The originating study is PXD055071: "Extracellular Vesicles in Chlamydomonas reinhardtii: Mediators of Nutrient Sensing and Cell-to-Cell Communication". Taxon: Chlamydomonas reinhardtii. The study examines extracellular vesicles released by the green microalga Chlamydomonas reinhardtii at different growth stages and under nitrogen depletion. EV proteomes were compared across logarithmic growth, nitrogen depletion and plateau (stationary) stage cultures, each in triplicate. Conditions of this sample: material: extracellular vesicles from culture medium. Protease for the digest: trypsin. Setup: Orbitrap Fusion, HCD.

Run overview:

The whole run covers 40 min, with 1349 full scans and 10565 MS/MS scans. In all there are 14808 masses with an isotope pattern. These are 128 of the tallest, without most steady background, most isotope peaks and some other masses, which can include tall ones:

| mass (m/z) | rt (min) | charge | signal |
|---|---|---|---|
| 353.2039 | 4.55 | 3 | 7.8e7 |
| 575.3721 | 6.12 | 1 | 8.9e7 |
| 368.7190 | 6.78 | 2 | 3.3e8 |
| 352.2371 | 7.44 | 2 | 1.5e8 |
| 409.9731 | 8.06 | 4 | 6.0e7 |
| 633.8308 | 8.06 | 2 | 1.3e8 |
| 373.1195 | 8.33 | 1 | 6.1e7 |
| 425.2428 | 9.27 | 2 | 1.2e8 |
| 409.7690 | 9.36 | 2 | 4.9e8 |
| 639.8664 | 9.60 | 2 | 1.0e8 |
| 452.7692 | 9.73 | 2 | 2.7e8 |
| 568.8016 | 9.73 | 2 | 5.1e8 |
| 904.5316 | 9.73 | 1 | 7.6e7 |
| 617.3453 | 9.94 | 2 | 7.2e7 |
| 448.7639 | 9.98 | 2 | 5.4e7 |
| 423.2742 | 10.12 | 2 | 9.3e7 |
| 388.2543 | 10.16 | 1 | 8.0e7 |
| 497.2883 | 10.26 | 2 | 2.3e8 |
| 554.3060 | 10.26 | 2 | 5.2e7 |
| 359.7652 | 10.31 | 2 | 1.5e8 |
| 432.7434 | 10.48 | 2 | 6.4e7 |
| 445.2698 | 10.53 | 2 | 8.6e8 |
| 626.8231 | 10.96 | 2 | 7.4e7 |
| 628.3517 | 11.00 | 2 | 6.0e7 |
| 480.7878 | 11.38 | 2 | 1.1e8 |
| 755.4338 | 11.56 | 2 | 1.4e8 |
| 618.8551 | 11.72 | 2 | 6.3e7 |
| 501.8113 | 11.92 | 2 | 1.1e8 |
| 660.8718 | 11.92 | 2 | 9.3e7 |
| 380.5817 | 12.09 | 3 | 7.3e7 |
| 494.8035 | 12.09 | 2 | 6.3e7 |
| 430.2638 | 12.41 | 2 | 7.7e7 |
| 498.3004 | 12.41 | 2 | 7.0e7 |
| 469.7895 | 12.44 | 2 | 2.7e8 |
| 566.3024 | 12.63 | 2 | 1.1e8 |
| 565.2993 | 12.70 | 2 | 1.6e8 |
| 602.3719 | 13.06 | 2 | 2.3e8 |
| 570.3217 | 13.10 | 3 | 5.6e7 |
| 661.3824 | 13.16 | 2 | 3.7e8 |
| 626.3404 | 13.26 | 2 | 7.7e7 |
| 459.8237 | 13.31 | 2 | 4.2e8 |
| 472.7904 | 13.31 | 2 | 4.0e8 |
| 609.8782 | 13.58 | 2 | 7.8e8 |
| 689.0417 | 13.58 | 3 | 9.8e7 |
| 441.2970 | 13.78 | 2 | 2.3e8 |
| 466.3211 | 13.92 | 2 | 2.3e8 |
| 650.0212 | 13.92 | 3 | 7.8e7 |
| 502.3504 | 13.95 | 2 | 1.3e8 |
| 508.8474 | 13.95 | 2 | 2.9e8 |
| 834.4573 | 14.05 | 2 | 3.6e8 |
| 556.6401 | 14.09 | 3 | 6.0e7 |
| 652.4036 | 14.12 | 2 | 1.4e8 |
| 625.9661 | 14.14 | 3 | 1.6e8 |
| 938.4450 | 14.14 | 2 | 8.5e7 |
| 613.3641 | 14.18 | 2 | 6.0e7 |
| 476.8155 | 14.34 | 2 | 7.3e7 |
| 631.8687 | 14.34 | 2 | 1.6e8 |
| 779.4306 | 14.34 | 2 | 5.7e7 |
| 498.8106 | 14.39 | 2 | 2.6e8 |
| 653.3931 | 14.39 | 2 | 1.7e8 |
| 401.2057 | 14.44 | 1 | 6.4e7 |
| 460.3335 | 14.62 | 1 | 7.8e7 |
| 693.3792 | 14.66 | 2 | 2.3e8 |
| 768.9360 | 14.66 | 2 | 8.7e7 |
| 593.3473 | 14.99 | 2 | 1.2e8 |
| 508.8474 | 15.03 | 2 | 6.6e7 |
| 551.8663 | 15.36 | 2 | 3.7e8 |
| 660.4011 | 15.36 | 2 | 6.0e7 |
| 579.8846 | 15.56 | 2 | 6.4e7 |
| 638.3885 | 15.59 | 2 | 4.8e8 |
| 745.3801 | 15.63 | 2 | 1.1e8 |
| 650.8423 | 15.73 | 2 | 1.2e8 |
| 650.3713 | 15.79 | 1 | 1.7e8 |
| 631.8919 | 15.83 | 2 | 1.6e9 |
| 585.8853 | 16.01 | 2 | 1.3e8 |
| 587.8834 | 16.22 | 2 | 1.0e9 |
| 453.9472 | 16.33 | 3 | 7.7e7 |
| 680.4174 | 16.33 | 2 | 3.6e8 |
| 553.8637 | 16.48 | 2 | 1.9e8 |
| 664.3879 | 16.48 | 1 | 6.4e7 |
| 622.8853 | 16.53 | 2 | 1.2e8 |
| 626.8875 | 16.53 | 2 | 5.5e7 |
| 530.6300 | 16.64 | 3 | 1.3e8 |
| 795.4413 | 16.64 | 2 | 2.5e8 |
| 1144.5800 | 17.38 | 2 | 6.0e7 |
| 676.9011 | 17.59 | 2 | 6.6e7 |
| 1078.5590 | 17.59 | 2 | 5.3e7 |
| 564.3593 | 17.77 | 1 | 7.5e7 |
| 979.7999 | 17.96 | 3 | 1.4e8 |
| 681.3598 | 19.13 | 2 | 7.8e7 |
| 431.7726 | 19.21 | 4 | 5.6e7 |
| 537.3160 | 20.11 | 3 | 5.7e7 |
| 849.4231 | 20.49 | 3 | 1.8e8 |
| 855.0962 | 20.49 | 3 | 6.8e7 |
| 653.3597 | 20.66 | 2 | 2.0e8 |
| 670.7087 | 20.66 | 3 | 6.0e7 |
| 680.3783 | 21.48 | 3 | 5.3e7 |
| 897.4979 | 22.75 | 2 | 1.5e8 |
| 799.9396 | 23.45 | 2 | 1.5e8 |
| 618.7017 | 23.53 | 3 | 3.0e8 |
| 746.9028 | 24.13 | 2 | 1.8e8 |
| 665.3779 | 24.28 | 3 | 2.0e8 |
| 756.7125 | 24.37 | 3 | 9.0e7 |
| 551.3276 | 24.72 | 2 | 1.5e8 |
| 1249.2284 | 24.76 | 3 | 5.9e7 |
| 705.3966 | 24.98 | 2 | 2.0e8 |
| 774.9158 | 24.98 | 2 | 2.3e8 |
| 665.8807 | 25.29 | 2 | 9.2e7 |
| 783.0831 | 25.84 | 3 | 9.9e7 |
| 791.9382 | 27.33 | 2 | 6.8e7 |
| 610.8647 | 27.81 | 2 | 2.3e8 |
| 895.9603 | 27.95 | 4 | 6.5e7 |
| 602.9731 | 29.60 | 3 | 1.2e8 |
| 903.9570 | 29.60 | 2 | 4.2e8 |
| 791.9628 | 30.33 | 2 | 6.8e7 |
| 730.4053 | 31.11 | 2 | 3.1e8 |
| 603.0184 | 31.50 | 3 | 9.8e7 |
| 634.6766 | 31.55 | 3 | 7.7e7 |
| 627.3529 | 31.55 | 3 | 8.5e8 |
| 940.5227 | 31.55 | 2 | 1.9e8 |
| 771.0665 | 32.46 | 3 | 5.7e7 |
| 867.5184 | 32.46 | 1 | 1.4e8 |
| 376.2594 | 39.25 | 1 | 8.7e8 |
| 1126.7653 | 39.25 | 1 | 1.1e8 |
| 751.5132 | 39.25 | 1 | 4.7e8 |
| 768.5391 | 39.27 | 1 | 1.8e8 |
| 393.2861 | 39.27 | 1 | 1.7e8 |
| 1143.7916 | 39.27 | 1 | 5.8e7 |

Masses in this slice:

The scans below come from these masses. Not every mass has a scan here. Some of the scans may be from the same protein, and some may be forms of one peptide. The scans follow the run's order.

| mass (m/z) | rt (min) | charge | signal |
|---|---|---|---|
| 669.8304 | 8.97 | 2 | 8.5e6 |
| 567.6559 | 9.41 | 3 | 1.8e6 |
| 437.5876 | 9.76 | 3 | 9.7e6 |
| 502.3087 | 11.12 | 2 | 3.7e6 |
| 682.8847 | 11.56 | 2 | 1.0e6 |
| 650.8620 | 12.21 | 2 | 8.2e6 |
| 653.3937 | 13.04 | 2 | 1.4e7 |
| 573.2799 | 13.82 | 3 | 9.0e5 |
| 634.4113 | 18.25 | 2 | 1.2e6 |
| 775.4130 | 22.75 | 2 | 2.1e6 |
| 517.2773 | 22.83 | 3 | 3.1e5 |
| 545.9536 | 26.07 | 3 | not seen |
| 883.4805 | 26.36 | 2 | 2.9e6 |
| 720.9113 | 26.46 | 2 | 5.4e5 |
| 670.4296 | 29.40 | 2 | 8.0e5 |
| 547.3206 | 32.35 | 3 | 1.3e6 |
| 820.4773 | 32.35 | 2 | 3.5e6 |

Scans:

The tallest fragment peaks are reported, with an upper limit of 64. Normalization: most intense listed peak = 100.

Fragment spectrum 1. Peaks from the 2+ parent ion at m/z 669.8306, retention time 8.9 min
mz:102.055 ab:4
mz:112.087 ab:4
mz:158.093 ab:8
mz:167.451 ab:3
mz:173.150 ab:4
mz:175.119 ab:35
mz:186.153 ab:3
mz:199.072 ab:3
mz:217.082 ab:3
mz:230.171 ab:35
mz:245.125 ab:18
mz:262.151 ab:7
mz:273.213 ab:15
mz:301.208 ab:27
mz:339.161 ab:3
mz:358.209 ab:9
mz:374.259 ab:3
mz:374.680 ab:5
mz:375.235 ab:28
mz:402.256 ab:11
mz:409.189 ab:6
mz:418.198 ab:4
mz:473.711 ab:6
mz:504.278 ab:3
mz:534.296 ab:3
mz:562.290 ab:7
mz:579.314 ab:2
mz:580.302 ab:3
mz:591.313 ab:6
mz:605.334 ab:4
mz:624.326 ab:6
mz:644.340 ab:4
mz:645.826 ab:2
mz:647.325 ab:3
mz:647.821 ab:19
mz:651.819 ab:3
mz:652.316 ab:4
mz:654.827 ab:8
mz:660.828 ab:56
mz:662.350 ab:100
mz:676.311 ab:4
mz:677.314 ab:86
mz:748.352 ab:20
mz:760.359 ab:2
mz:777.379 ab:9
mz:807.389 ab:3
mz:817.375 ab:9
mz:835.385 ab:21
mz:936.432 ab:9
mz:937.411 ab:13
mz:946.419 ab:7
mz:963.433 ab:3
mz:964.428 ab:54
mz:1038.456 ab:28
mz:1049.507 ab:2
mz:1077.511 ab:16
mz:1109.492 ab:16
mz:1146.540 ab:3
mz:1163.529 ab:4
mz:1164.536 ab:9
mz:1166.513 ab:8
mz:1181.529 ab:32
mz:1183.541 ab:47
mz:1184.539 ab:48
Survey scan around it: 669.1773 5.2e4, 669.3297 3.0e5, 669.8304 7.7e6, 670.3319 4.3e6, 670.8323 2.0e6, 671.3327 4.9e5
Explained peaks: 175.119: y1 +R; 262.151: y2 +S; 375.235: y3 +L; 504.278: y4 +E; 591.313: y5 +S; 662.350: y6 +A; 777.379: y7 +D; 937.411: y8 +C[Carbamidomethyl]; 1038.456: y9 +T; 301.208: b1 +[TMT6plex]-A; 402.256: b2 +T; 562.290: b3 +C[Carbamidomethyl]; 677.314: b4 +D; 748.352: b5 +A; 835.385: b6 +S; 964.428: b7 +E; 1077.511: b8 +L; 1164.536: b9 +S; 158.093: y1-17; 245.125: y2-17; 358.209: y3-17; 644.340: y6-18; 817.375: b6-18; 946.419: b7-18; 1146.540: b9-18; 273.213: a1; 374.259: a2; 534.296: a3; 807.389: a6; 936.432: a7; 660.828: p-18^2+; 199.072: int SE-18; 217.082: int SE; 102.055: imm(E); 112.087: imm(R-17); 230.171: whole tag
Top candidate: [TMT6plex]-ATC[Carbamidomethyl]DASELSR
Certainty: confident
Competing matches: none in contention

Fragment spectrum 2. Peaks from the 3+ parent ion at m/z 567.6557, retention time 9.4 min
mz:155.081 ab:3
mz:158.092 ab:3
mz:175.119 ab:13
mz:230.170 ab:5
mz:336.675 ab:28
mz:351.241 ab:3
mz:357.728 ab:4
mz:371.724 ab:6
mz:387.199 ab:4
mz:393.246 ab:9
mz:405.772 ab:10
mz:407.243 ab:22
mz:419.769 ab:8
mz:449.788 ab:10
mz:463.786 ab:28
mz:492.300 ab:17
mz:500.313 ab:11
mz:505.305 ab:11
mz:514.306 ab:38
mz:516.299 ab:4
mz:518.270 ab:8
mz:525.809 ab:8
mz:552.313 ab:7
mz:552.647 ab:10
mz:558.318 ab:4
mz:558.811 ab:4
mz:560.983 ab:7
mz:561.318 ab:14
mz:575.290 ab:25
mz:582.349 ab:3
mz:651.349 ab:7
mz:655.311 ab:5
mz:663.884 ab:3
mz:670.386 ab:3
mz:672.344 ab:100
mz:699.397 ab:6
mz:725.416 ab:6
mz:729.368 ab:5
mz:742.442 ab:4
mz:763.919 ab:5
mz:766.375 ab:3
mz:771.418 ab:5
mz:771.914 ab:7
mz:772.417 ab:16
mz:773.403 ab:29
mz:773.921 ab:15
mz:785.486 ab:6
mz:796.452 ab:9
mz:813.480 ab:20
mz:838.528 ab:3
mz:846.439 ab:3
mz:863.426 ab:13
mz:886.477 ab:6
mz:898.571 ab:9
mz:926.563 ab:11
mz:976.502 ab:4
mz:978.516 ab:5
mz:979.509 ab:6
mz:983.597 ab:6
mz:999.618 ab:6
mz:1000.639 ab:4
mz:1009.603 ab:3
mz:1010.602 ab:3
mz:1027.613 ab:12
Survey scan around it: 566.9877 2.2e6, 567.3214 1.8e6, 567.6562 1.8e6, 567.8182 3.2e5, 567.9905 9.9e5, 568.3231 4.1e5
Explained peaks: 175.119: y1 +R; 651.349: y5; 766.375: y6 +D; 863.426: y7 +P; 351.241: b2^2+ +[TMT6plex]-K[TMT6plex]N; 838.528: b3 +H; 419.769: b3^2+; 525.809: b5^2+ +PD; 582.349: b6^2+ +L; 663.884: b7^2+ +Y; 699.397: b8^2+ +A; 763.919: b9^2+ +E; 158.092: y1-17; 230.170: whole tag
Top candidate: [TMT6plex]-K[TMT6plex]NHPDLYAER
Certainty: probable
Competing matches: none in contention

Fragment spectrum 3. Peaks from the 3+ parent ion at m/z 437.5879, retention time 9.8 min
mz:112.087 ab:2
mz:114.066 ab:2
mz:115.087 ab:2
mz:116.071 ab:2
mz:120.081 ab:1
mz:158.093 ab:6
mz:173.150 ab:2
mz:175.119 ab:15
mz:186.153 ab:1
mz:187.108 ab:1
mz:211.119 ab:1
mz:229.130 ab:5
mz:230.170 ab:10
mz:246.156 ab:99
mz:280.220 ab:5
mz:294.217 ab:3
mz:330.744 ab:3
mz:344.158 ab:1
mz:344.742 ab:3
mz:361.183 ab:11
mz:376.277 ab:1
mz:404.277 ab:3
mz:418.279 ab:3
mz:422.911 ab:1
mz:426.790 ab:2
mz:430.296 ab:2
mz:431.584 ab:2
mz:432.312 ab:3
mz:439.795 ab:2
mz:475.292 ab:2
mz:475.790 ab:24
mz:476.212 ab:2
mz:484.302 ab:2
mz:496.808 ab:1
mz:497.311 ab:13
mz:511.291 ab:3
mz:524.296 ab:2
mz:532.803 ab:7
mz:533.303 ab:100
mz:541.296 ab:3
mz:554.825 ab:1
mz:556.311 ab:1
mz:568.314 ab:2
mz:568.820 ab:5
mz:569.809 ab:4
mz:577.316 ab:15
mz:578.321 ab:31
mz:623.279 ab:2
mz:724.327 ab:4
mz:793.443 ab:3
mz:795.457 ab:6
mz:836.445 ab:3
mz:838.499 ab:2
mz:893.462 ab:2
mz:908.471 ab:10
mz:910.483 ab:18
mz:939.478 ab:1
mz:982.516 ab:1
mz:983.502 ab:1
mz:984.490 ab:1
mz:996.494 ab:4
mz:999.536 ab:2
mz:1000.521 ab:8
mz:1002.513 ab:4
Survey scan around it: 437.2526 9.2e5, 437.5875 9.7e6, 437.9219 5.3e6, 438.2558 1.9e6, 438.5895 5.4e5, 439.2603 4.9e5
Explained peaks: 175.119: y1 +R; 246.156: y2 +A; 361.183: y3 +D; 476.212: y4 +D; 623.279: y5 +F; 724.327: y6 +T; 294.217: b1^2+ +[TMT6plex]-K[TMT6plex]; 344.742: b2^2+ +T; 418.279: b3^2+ +F; 475.790: b4^2+ +D; 533.303: b5^2+ +D; 568.820: b6^2+ +A; 158.093: y1-17; 229.130: y2-17; 344.158: y3-17; 524.296: b5-18^2+; 431.584: p-18^3+; 112.087: imm(R-17); 120.081: imm(F); 230.170: whole tag
Top candidate: [TMT6plex]-K[TMT6plex]TFDDAR
Certainty: probable
Competing matches: none in contention

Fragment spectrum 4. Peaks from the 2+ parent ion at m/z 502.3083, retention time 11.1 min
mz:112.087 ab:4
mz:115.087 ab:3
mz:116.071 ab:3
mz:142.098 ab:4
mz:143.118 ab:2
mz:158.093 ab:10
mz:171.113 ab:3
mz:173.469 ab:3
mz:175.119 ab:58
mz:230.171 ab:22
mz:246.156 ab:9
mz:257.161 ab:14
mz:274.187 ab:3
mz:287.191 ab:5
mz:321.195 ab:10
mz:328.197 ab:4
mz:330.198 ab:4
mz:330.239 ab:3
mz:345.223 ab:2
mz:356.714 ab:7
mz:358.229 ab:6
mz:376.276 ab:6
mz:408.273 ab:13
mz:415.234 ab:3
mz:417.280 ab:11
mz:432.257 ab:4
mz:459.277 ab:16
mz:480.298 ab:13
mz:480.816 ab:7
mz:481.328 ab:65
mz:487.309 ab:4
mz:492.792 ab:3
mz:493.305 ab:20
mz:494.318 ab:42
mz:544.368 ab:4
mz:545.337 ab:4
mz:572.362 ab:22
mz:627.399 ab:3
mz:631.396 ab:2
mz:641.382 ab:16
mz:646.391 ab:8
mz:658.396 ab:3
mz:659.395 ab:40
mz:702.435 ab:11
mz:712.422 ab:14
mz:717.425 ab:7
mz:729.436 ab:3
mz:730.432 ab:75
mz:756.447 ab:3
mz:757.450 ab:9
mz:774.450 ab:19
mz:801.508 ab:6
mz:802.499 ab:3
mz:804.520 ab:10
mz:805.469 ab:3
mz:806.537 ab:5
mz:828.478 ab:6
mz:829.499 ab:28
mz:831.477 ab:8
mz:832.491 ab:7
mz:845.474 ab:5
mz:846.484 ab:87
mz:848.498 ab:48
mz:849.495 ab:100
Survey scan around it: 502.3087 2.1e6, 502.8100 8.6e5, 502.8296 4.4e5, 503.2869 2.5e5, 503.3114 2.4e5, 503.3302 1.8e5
Explained peaks: 175.119: y1 +R; 274.187: y2 +V; 345.223: y3 +A; 432.257: y4 +S; 545.337: y5 +L; 646.391: y6 +T; 717.425: y7 +A; 287.191: b1 +[TMT6plex]-G; 358.229: b2 +A; 459.277: b3 +T; 572.362: b4 +L; 659.395: b5 +S; 730.432: b6 +A; 829.499: b7 +V; 158.093: y1-17; 257.161: y2-17; 328.197: y3-17; 415.234: y4-17; 641.382: b5-18; 712.422: b6-18; 544.368: a4; 631.396: a5; 702.435: a6; 801.508: a7; 493.305: p-18^2+; 112.087: imm(R-17); 230.171: whole tag
Top candidate: [TMT6plex]-GATLSAVR
Certainty: confident
Competing matches: none in contention

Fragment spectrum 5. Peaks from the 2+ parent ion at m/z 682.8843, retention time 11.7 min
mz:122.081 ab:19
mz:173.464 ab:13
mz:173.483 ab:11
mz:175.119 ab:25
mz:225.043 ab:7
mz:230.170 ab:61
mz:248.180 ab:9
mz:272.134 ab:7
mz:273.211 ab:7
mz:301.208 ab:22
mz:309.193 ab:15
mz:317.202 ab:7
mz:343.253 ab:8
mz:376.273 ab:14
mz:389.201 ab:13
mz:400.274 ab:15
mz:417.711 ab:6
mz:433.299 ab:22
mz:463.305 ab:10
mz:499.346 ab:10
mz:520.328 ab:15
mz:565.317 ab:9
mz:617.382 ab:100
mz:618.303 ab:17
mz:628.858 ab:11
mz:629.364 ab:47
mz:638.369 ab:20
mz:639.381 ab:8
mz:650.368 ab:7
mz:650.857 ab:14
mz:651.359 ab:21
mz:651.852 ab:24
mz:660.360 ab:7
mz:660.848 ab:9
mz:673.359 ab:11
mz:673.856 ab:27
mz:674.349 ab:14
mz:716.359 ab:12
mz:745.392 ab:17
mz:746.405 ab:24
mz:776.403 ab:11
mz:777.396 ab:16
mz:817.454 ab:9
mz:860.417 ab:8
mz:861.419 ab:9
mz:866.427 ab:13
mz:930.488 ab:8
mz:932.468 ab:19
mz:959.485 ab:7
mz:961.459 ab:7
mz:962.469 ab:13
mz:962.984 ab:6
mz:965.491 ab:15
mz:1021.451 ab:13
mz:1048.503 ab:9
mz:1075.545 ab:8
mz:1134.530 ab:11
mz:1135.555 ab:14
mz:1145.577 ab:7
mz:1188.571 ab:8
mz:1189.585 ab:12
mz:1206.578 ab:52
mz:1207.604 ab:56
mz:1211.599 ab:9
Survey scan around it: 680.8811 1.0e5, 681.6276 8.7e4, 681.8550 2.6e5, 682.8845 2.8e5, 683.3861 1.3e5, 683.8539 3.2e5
Explained peaks: 376.273: y1 +K[TMT6plex]; 433.299: y2 +G; 866.427: y6; 965.491: y7 +V; 301.208: b1 +[TMT6plex]-A; 400.274: b2 +V; 499.346: b3 +V; 817.454: b6 +C[Carbamidomethyl]GT; 932.468: b7 +D; 273.211: a1; 230.170: whole tag
Top candidate: [TMT6plex]-AVVC[Carbamidomethyl]GTDGK[TMT6plex]
Certainty: likely
Competing matches: none in contention

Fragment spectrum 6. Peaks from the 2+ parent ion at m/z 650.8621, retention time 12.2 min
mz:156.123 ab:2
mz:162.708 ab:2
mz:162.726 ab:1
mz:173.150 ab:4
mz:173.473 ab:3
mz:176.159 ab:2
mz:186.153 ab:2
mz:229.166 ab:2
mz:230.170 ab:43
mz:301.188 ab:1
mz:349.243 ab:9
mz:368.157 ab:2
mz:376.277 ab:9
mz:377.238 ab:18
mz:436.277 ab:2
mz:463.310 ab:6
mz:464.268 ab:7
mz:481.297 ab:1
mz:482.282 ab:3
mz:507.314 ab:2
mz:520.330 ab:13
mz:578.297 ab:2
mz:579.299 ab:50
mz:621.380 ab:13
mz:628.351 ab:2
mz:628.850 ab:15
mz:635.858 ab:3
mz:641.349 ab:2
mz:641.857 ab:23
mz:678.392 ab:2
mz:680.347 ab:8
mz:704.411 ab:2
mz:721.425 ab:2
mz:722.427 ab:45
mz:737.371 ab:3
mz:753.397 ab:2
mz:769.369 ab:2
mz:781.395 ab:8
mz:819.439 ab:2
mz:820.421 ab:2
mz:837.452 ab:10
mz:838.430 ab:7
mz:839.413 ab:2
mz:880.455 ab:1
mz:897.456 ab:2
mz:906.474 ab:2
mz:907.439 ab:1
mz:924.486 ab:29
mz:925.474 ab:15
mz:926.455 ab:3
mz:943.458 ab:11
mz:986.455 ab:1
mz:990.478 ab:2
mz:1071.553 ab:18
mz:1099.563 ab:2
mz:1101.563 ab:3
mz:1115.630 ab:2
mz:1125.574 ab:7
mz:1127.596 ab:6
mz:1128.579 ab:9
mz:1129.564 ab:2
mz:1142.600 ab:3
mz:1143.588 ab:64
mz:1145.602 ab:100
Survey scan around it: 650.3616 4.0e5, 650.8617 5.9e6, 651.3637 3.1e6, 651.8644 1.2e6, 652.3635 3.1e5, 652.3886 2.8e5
Explained peaks: 376.277: y1 +K[TMT6plex]; 463.310: y2 +S; 520.330: y3 +G; 621.380: y4 +T; 722.427: y5 +T; 837.452: y6 +D; 924.486: y7 +S; 377.238: b1 +[TMT6plex]-F; 464.268: b2 +S; 579.299: b3 +D; 680.347: b4 +T; 781.395: b5 +T; 704.411: y5-18; 819.439: y6-18; 820.421: y6-17; 906.474: y7-18; 907.439: b7-18; 349.243: a1; 436.277: a2; 753.397: a5; 641.857: p-18^2+; 230.170: whole tag
Top candidate: [TMT6plex]-FSDTTGSK[TMT6plex]
Certainty: confident
Competing matches: none in contention

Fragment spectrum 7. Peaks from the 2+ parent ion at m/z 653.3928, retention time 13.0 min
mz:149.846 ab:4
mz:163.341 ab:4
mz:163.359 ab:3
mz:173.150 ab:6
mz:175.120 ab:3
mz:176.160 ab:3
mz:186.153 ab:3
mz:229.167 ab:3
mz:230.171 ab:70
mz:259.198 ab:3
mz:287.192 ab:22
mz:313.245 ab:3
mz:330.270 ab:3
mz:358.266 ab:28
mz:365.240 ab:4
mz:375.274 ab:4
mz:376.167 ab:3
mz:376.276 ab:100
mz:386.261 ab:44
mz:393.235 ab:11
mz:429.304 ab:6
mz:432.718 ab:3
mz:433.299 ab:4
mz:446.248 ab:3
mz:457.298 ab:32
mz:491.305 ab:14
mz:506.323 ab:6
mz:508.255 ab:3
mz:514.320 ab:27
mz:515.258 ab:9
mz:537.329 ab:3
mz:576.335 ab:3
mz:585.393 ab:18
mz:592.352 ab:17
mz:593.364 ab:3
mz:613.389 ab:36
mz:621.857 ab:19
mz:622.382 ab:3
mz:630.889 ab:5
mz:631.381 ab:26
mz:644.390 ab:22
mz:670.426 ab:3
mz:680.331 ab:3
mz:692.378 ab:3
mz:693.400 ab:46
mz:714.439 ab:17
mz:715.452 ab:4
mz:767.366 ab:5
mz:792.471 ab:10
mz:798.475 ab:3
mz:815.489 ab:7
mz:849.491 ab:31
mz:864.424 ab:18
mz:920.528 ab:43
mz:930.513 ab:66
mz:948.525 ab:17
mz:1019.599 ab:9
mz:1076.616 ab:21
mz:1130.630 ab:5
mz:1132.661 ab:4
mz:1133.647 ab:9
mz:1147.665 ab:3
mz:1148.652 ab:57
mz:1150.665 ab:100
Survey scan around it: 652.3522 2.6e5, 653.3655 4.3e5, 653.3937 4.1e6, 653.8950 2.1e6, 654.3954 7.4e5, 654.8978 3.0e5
Explained peaks: 376.276: y1 +K[TMT6plex]; 491.305: y2 +D; 592.352: y3 +T; 693.400: y4 +T; 792.471: y5 +V; 849.491: y6 +G; 920.528: y7 +A; 1019.599: y8 +V; 287.192: b1 +[TMT6plex]-G; 386.261: b2 +V; 457.298: b3 +A; 514.320: b4 +G; 613.389: b5 +V; 714.439: b6 +T; 815.489: b7 +T; 930.513: b8 +D; 259.198: a1; 358.266: a2; 429.304: a3; 585.393: a5; 644.390: p-18^2+; 230.171: whole tag
Top candidate: [TMT6plex]-GVAGVTTDK[TMT6plex]
Certainty: confident
Competing matches: none in contention

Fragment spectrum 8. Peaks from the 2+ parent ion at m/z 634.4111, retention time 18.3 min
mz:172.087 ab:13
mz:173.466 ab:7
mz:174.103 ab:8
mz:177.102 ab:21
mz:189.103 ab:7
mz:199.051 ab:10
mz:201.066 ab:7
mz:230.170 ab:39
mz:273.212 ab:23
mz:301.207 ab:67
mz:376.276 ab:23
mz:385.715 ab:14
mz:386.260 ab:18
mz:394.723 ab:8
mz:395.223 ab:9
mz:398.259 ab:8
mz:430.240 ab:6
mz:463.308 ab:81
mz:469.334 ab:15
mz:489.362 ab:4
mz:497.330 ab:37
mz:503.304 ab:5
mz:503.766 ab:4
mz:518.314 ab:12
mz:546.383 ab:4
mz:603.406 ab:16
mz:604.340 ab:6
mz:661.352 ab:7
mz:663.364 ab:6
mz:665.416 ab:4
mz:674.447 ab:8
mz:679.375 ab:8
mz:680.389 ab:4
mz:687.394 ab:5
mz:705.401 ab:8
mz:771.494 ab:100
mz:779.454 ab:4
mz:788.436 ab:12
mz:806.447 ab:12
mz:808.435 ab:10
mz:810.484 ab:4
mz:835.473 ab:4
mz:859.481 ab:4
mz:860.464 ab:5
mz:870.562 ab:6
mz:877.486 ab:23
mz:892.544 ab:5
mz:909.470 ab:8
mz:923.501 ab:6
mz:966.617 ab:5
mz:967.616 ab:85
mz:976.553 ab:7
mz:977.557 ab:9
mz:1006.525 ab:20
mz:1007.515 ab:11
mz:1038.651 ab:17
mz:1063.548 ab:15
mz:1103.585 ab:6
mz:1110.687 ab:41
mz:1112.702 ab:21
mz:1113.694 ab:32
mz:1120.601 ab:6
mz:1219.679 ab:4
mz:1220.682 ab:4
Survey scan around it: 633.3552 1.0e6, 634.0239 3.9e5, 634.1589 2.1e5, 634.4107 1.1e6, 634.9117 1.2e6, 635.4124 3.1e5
Explained peaks: 376.276: y1 +K[TMT6plex]; 489.362: y2 +L; 546.383: y3 +G; 603.406: y4 +G; 674.447: y5 +A; 771.494: y6 +P; 870.562: y7 +V; 967.616: y8 +P; 301.207: b1 +[TMT6plex]-A; 398.259: b2 +P; 497.330: b3 +V; 665.416: b5 +PA; 779.454: b7 +GG; 892.544: b8 +L; 273.212: a1; 469.334: a3; 230.170: whole tag
Top candidate: [TMT6plex]-APVPAGGLK[TMT6plex]
Certainty: confident
Competing matches: none in contention

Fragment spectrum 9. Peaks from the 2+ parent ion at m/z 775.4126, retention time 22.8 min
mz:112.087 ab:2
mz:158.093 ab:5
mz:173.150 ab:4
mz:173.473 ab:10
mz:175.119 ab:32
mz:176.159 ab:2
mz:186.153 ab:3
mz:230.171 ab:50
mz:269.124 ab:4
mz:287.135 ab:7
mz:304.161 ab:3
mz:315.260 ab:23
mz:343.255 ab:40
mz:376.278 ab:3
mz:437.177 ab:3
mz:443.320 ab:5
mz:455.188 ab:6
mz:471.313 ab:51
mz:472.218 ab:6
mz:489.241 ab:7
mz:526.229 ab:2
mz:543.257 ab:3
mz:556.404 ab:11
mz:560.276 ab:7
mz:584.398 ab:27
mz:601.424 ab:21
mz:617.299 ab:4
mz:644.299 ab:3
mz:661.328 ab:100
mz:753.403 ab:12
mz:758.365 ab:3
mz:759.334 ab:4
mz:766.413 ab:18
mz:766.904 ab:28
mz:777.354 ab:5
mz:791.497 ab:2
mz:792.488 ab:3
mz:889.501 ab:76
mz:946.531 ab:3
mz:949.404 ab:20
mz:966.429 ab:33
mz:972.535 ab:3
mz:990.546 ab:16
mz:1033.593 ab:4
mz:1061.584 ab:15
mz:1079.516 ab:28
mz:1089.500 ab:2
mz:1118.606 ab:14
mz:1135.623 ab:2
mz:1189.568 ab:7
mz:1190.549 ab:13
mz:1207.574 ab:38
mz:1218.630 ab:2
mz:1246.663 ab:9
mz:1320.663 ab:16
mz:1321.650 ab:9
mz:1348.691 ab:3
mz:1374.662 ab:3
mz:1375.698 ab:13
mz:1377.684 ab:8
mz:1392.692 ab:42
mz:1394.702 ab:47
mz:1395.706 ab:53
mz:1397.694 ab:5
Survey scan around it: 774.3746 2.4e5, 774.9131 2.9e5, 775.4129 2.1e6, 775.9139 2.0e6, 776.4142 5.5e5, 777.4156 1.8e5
Explained peaks: 175.119: y1 +R; 304.161: y2 +E; 489.241: y4 +GQ; 560.276: y5 +A; 661.328: y6 +T; 966.429: y8 +W[Trp->Kynurenin]D; 1079.516: y9 +I; 1207.574: y10 +Q; 343.255: b1 +[TMT6plex]-L; 471.313: b2 +Q; 584.398: b3 +I; 889.501: b5 +W[Trp->Kynurenin]D; 990.546: b6 +T; 1061.584: b7 +A; 1118.606: b8 +G; 1246.663: b9 +Q; 1375.698: b10 +E; 158.093: y1-17; 287.135: y2-17; 472.218: y4-17; 543.257: y5-17; 644.299: y6-17; 759.334: y7-17; 949.404: y8-17; 1189.568: y10-18; 1190.549: y10-17; 972.535: b6-18; 315.260: a1; 443.320: a2; 556.404: a3; 1033.593: a7; 766.413: p-18^2+; 766.904: p-17^2+; 112.087: imm(R-17); 230.171: whole tag
Top candidate: [TMT6plex]-LQIW[Trp->Kynurenin]DTAGQER
Certainty: probable
Competing matches: none in contention

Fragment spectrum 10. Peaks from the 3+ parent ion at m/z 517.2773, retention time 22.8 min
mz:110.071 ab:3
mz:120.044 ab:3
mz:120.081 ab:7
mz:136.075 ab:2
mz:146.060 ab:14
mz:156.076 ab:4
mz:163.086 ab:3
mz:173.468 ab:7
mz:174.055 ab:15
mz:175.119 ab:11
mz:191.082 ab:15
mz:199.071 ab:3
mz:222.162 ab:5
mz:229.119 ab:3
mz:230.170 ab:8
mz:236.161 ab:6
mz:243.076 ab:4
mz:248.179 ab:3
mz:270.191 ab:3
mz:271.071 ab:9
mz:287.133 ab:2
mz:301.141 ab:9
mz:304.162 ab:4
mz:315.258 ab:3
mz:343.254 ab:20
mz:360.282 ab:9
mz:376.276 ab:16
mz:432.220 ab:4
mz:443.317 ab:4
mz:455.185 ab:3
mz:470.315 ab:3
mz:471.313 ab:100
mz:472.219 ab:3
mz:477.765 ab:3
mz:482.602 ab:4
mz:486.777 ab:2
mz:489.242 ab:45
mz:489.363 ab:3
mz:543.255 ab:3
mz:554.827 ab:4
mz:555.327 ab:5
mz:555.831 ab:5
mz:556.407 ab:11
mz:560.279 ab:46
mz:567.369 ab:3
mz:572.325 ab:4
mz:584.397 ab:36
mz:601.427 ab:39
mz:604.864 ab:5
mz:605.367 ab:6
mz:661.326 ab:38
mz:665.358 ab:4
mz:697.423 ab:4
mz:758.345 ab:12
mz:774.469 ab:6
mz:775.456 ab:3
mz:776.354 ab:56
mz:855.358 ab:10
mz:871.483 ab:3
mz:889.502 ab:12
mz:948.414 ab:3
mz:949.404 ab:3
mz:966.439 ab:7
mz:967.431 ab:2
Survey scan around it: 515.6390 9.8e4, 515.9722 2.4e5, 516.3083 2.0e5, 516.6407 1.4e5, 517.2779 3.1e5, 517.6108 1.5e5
Same neutral mass as scan 9, in a different charge state and at about the same time. Recurring here: that scan's b2, b3, b5, y1, y2, y4, y5 and y6.
Explained peaks: 175.119: y1 +R; 304.162: y2 +E; 432.220: y3 +Q; 489.242: y4 +G; 560.279: y5 +A; 661.326: y6 +T; 776.354: y7 +D; 343.254: b1 +[TMT6plex]-L; 471.313: b2 +Q; 584.397: b3 +I; 774.469: b4 +W[Trp->Kynurenin]; 889.502: b5 +D; 287.133: y2-17; 472.219: y4-17; 543.255: y5-17; 758.345: y7-18; 948.414: y8-18; 949.404: y8-17; 567.369: b3-17; 871.483: b5-18; 315.258: a1; 443.317: a2; 556.407: a3; 230.170: whole tag
Top candidate: [TMT6plex]-LQIW[Trp->Kynurenin]DTAGQER
Certainty: probable
Competing matches: none in contention

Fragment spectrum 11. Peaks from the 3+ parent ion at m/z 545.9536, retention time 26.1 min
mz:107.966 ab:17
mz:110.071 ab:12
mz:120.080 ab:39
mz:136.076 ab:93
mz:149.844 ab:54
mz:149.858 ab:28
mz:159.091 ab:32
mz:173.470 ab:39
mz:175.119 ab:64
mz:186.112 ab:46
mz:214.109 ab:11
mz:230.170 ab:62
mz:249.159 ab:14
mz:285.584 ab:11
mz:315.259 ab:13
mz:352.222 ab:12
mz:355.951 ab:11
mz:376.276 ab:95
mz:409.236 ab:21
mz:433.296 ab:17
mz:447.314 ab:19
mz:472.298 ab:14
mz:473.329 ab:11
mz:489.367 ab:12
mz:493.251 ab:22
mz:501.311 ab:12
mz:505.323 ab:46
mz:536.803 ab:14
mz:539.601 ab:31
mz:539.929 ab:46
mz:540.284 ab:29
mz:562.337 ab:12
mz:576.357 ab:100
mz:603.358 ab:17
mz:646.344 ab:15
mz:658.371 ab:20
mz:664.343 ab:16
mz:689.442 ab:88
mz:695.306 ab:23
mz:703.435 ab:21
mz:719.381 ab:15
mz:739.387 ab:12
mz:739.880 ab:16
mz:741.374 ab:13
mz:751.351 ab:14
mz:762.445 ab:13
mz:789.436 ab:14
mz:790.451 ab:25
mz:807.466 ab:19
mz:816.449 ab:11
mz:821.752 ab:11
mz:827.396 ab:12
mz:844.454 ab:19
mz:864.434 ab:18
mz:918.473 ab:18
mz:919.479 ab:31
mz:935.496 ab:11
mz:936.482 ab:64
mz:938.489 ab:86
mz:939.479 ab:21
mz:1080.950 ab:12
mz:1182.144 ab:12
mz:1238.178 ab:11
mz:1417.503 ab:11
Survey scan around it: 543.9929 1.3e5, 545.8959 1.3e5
Explained peaks: no assignments
Top candidate: no confident match

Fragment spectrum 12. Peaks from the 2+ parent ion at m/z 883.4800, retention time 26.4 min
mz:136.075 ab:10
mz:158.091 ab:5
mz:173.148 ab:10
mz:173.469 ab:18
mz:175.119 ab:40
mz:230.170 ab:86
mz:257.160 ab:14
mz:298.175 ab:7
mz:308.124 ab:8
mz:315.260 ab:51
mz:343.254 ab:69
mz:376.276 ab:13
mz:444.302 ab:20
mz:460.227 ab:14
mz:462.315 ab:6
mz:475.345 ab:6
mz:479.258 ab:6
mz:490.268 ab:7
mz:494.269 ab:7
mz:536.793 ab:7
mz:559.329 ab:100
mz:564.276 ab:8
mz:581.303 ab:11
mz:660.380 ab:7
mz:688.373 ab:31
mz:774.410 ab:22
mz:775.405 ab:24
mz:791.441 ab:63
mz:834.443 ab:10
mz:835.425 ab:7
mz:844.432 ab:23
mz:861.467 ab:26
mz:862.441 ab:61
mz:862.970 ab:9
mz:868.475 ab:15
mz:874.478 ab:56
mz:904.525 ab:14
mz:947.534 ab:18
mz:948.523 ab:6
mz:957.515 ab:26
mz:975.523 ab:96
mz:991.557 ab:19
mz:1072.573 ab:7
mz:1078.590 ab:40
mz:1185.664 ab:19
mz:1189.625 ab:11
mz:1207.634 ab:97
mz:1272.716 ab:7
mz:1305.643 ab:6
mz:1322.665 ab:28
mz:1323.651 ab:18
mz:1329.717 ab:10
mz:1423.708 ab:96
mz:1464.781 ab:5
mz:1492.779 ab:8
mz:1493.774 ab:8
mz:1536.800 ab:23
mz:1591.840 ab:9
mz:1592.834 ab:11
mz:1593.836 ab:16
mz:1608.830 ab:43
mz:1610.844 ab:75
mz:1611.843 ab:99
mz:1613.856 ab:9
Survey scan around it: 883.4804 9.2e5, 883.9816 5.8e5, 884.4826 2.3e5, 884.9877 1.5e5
Explained peaks: 175.119: y1 +R; 494.269: y4 +GYV; 581.303: y5 +S; 791.441: y7 +PI; 904.525: y8 +L; 991.557: y9 +S; 1078.590: y10 +S; 1207.634: y11 +E; 1322.665: y12 +D; 1423.708: y13 +T; 343.254: b1 +[TMT6plex]-I; 444.302: b2 +T; 559.329: b3 +D; 688.373: b4 +E; 775.405: b5 +S; 862.441: b6 +S; 975.523: b7 +L; 1072.573: b8 +P; 1185.664: b9 +I; 1329.717: b11 +SG; 1492.779: b12 +Y; 1591.840: b13 +V; 158.091: y1-17; 257.160: y2-17; 564.276: y5-17; 774.410: y7-17; 1189.625: y11-18; 1305.643: y12-17; 844.432: b6-18; 957.515: b7-18; 315.260: a1; 660.380: a4; 834.443: a6; 1464.781: a12; 874.478: p-18^2+; 298.175: int SLP; 308.124: int SGY; 136.075: imm(Y); 230.170: whole tag; 1493.774: b12 M+1; 1592.834: b13 M+1; 1593.836: b13 M+2
Top candidate: [TMT6plex]-ITDESSLPISGYVR
Certainty: confident
Competing matches: none in contention

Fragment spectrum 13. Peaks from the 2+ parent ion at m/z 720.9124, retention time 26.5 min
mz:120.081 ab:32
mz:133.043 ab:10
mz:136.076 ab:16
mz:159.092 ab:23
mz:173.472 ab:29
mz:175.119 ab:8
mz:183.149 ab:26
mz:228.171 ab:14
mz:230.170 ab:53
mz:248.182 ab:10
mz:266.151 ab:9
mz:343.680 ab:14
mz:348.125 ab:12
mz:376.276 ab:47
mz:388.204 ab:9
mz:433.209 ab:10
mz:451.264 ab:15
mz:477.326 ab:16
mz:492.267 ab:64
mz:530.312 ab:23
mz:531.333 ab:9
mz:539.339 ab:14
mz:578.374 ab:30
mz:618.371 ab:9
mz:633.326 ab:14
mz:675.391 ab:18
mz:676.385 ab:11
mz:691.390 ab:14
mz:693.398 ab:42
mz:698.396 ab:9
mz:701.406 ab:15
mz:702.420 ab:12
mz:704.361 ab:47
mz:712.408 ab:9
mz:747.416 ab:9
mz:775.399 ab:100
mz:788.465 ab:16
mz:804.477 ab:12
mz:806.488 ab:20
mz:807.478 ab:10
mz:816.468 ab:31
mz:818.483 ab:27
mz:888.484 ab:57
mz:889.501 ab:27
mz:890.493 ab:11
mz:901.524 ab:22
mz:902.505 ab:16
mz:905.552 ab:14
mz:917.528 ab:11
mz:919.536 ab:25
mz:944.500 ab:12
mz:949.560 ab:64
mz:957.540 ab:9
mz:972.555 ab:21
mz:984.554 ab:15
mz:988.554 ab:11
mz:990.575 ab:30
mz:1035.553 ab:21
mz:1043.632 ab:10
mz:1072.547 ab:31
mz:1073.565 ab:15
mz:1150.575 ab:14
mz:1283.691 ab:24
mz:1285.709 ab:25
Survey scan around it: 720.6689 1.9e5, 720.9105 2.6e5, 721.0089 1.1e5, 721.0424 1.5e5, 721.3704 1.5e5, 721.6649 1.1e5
Explained peaks: 376.276: y1 +K[TMT6plex]; 539.339: y2 +Y; 949.560: y6; 492.267: b2 +[TMT6plex]-FD; 712.408: p-17^2+; 120.081: imm(F); 136.076: imm(Y); 230.170: whole tag
Top candidate: [TMT6plex]-FDPEAIYK[TMT6plex]
Certainty: unlikely
Competing matches: none in contention

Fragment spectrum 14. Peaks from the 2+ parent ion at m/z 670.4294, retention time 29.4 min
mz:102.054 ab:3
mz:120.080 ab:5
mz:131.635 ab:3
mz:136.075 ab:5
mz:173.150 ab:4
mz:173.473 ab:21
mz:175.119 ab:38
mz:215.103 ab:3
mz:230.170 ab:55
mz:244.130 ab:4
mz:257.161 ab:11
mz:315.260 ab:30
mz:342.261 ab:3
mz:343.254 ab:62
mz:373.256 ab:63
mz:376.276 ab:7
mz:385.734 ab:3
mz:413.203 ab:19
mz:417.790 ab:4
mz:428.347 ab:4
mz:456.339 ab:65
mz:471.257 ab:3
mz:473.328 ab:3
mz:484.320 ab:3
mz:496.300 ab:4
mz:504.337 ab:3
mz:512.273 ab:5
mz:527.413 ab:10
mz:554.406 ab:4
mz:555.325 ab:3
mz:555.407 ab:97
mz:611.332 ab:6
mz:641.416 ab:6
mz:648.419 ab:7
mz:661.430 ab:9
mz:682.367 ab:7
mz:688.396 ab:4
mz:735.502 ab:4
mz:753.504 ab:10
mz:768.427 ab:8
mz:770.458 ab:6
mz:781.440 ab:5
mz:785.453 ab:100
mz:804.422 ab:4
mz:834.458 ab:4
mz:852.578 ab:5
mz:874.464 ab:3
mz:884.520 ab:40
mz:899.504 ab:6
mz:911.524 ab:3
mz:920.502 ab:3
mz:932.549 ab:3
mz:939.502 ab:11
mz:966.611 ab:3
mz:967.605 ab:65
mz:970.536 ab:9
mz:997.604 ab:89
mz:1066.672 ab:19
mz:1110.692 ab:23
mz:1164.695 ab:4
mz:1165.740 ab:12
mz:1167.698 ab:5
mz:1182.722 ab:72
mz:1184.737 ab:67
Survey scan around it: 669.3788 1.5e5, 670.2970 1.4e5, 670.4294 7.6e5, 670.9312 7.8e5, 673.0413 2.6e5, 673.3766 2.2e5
Explained peaks: 175.119: y1 +R; 373.256: y3 +VV; 688.396: y6 +TVD; 785.453: y7 +P; 884.520: y8 +V; 997.604: y9 +L; 343.254: b1 +[TMT6plex]-I; 456.339: b2 +L; 555.407: b3 +V; 753.504: b5 +PT; 852.578: b6 +V; 967.605: b7 +D; 1066.672: b8 +V; 1165.740: b9 +V; 257.161: y2-17; 471.257: y4-17; 768.427: y7-17; 735.502: b5-18; 315.260: a1; 428.347: a2; 527.413: a3; 661.430: p-18^2+; 215.103: int VD; 413.203: int PTVD; 512.273: int PTVDV; 230.170: whole tag
Top candidate: [TMT6plex]-ILVPTVDVVR
Certainty: confident
Competing matches: none in contention

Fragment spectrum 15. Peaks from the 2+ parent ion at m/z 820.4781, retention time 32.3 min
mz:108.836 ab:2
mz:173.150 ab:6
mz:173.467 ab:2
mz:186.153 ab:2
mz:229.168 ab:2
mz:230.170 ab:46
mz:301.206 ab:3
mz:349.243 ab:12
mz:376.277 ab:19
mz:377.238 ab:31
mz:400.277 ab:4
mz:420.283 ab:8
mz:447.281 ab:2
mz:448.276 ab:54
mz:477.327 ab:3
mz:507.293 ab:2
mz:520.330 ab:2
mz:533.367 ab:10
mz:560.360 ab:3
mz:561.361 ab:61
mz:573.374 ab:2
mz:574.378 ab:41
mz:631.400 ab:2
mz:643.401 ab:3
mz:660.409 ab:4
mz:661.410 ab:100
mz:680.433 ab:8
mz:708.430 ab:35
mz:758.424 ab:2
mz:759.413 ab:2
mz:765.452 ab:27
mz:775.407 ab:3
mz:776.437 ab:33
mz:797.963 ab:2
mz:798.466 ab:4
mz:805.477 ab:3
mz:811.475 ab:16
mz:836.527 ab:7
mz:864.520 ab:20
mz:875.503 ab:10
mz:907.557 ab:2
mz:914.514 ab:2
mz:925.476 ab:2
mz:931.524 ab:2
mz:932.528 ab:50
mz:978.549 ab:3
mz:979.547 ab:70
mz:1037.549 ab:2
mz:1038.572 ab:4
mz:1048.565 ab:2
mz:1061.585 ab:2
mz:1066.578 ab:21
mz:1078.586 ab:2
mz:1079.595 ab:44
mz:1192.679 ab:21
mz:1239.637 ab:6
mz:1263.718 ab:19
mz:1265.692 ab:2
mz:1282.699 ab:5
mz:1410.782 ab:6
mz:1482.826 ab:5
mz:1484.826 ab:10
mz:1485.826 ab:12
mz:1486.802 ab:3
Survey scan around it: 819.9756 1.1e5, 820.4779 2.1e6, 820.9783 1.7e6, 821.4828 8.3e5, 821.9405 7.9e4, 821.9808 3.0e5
Explained peaks: 376.277: y1 +K[TMT6plex]; 477.327: y2 +T; 574.378: y3 +P; 661.410: y4 +S; 776.437: y5 +D; 875.503: y6 +V; 932.528: y7 +G; 1079.595: y8 +F; 1192.679: y9 +L; 1263.718: y10 +A; 377.238: b1 +[TMT6plex]-F; 448.276: b2 +A; 561.361: b3 +L; 708.430: b4 +F; 765.452: b5 +G; 864.520: b6 +V; 979.547: b7 +D; 1066.578: b8 +S; 643.401: y4-18; 758.424: y5-18; 759.413: y5-17; 914.514: y7-18; 1061.585: y8-18; 1048.565: b8-18; 349.243: a1; 420.283: a2; 533.367: a3; 680.433: a4; 836.527: a6; 811.475: p-18^2+; 230.170: whole tag
Top candidate: [TMT6plex]-FALFGVDSPTK[TMT6plex]
Certainty: confident
Competing matches: none in contention

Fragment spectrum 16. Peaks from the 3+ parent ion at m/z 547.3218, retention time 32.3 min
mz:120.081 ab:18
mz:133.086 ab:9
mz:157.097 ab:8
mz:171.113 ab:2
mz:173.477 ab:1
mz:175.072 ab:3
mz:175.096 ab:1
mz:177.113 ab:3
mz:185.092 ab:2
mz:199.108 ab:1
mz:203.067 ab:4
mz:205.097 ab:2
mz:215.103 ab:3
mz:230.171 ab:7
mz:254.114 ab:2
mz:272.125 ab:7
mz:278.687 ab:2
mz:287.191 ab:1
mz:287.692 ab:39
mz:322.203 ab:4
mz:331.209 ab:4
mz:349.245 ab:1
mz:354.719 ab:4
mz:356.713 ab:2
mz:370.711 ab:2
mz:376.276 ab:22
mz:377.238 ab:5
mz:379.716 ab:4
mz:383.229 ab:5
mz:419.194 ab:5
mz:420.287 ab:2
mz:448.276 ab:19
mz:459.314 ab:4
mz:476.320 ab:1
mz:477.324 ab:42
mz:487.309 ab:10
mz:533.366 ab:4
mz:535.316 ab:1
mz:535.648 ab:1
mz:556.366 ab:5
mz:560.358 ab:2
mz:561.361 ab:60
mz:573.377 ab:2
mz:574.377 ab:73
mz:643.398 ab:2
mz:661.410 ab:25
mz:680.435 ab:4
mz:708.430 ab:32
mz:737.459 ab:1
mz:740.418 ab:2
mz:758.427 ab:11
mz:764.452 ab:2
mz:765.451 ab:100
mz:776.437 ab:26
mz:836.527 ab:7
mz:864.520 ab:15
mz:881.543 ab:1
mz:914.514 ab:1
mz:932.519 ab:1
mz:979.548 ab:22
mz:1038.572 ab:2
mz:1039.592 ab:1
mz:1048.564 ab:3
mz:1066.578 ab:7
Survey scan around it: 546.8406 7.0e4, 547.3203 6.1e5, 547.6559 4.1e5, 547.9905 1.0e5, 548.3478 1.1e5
Same neutral mass as scan 15, at another charge and at about the same time. Shared peaks include scan 15's b7, b8, y1, y2, y3, y4, y5 and y7.
Explained peaks: 376.276: y1 +K[TMT6plex]; 477.324: y2 +T; 574.377: y3 +P; 287.692: y3^2+; 661.410: y4 +S; 331.209: y4^2+; 776.437: y5 +D; 932.519: y7 +GV; 377.238: b1 +[TMT6plex]-F; 448.276: b2 +A; 561.361: b3 +L; 708.430: b4 +F; 765.451: b5 +G; 864.520: b6 +V; 979.548: b7 +D; 1066.578: b8 +S; 459.314: y2-18; 556.366: y3-18; 278.687: y3-18^2+; 643.398: y4-18; 322.203: y4-18^2+; 758.427: y5-18; 379.716: y5-18^2+; 914.514: y7-18; 1048.564: b8-18; 349.245: a1; 533.366: a3; 680.435: a4; 737.459: a5; 836.527: a6; 157.097: int GV; 171.113: int PT-28; 175.072: int DS-28; 185.092: int SP; 199.108: int PT; 203.067: int DS; 205.097: int FG; 215.103: int VD; 272.125: int GVD; 419.194: int FGVD; 120.081: imm(F); 230.171: whole tag
Top candidate: [TMT6plex]-FALFGVDSPTK[TMT6plex]
Certainty: confident
Competing matches: none in contention

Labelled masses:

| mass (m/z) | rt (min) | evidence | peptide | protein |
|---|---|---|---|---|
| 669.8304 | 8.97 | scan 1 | [TMT6plex]-ATC[Carbamidomethyl]DASELSR | Chitinase (A0A2K3DBP7) |
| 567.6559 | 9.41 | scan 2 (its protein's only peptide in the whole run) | [TMT6plex]-K[TMT6plex]NHPDLYAER | Peptidase M11 gametolysin domain-containing protein (A0A2K3DX32) (rests on one peptide) |
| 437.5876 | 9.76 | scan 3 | [TMT6plex]-K[TMT6plex]TFDDAR | Chitinase (A0A2K3DBP7) |
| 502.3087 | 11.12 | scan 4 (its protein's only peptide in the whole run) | [TMT6plex]-GATLSAVR | Uncharacterized protein (A0A2K3DUY5) (rests on one peptide) |
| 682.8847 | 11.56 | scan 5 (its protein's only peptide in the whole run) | [TMT6plex]-AVVC[Carbamidomethyl]GTDGK[TMT6plex] (uncertain) | Kazal-like domain-containing protein (A0A2K3CYT3), if the peptide is right (rests on one peptide) |
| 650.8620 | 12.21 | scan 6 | [TMT6plex]-FSDTTGSK[TMT6plex] | Chitinase (A0A2K3DBP7) |
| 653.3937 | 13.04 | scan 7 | [TMT6plex]-GVAGVTTDK[TMT6plex] | Chitinase (A0A2K3DBP7) |
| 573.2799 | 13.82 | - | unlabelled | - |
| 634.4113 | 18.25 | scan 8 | [TMT6plex]-APVPAGGLK[TMT6plex] | Fibrocystin-L (A0A2K3DA82) |
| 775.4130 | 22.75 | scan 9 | [TMT6plex]-LQIW[Trp->Kynurenin]DTAGQER | YPTC1 |
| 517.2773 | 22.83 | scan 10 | [TMT6plex]-LQIW[Trp->Kynurenin]DTAGQER | YPTC1 |
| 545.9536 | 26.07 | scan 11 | unlabelled | - |
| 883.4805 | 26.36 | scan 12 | [TMT6plex]-ITDESSLPISGYVR | Chitinase (A0A2K3DBP7) |
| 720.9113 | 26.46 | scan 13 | [TMT6plex]-FDPEAIYK[TMT6plex] (only a guess) | Chitinase (A0A2K3DBP7), if the peptide is right |
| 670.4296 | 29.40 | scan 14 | [TMT6plex]-ILVPTVDVVR | DHC1 |
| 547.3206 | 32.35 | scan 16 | [TMT6plex]-FALFGVDSPTK[TMT6plex] | Chitinase (A0A2K3DBP7) |
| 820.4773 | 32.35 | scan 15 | [TMT6plex]-FALFGVDSPTK[TMT6plex] | Chitinase (A0A2K3DBP7) |

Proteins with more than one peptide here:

- Scans 1, 3, 6, 7, 12, 15 and 16: 6 peptides of Chitinase (CHLRE_10g458350v5, A0A2K3DBP7). These scans cover residues 1342-1348, 5536-5546, 5942-5949, 6885-6898, 7776-7784 and 8273-8282 of its 9051 residues. Scan 13 may belong here too.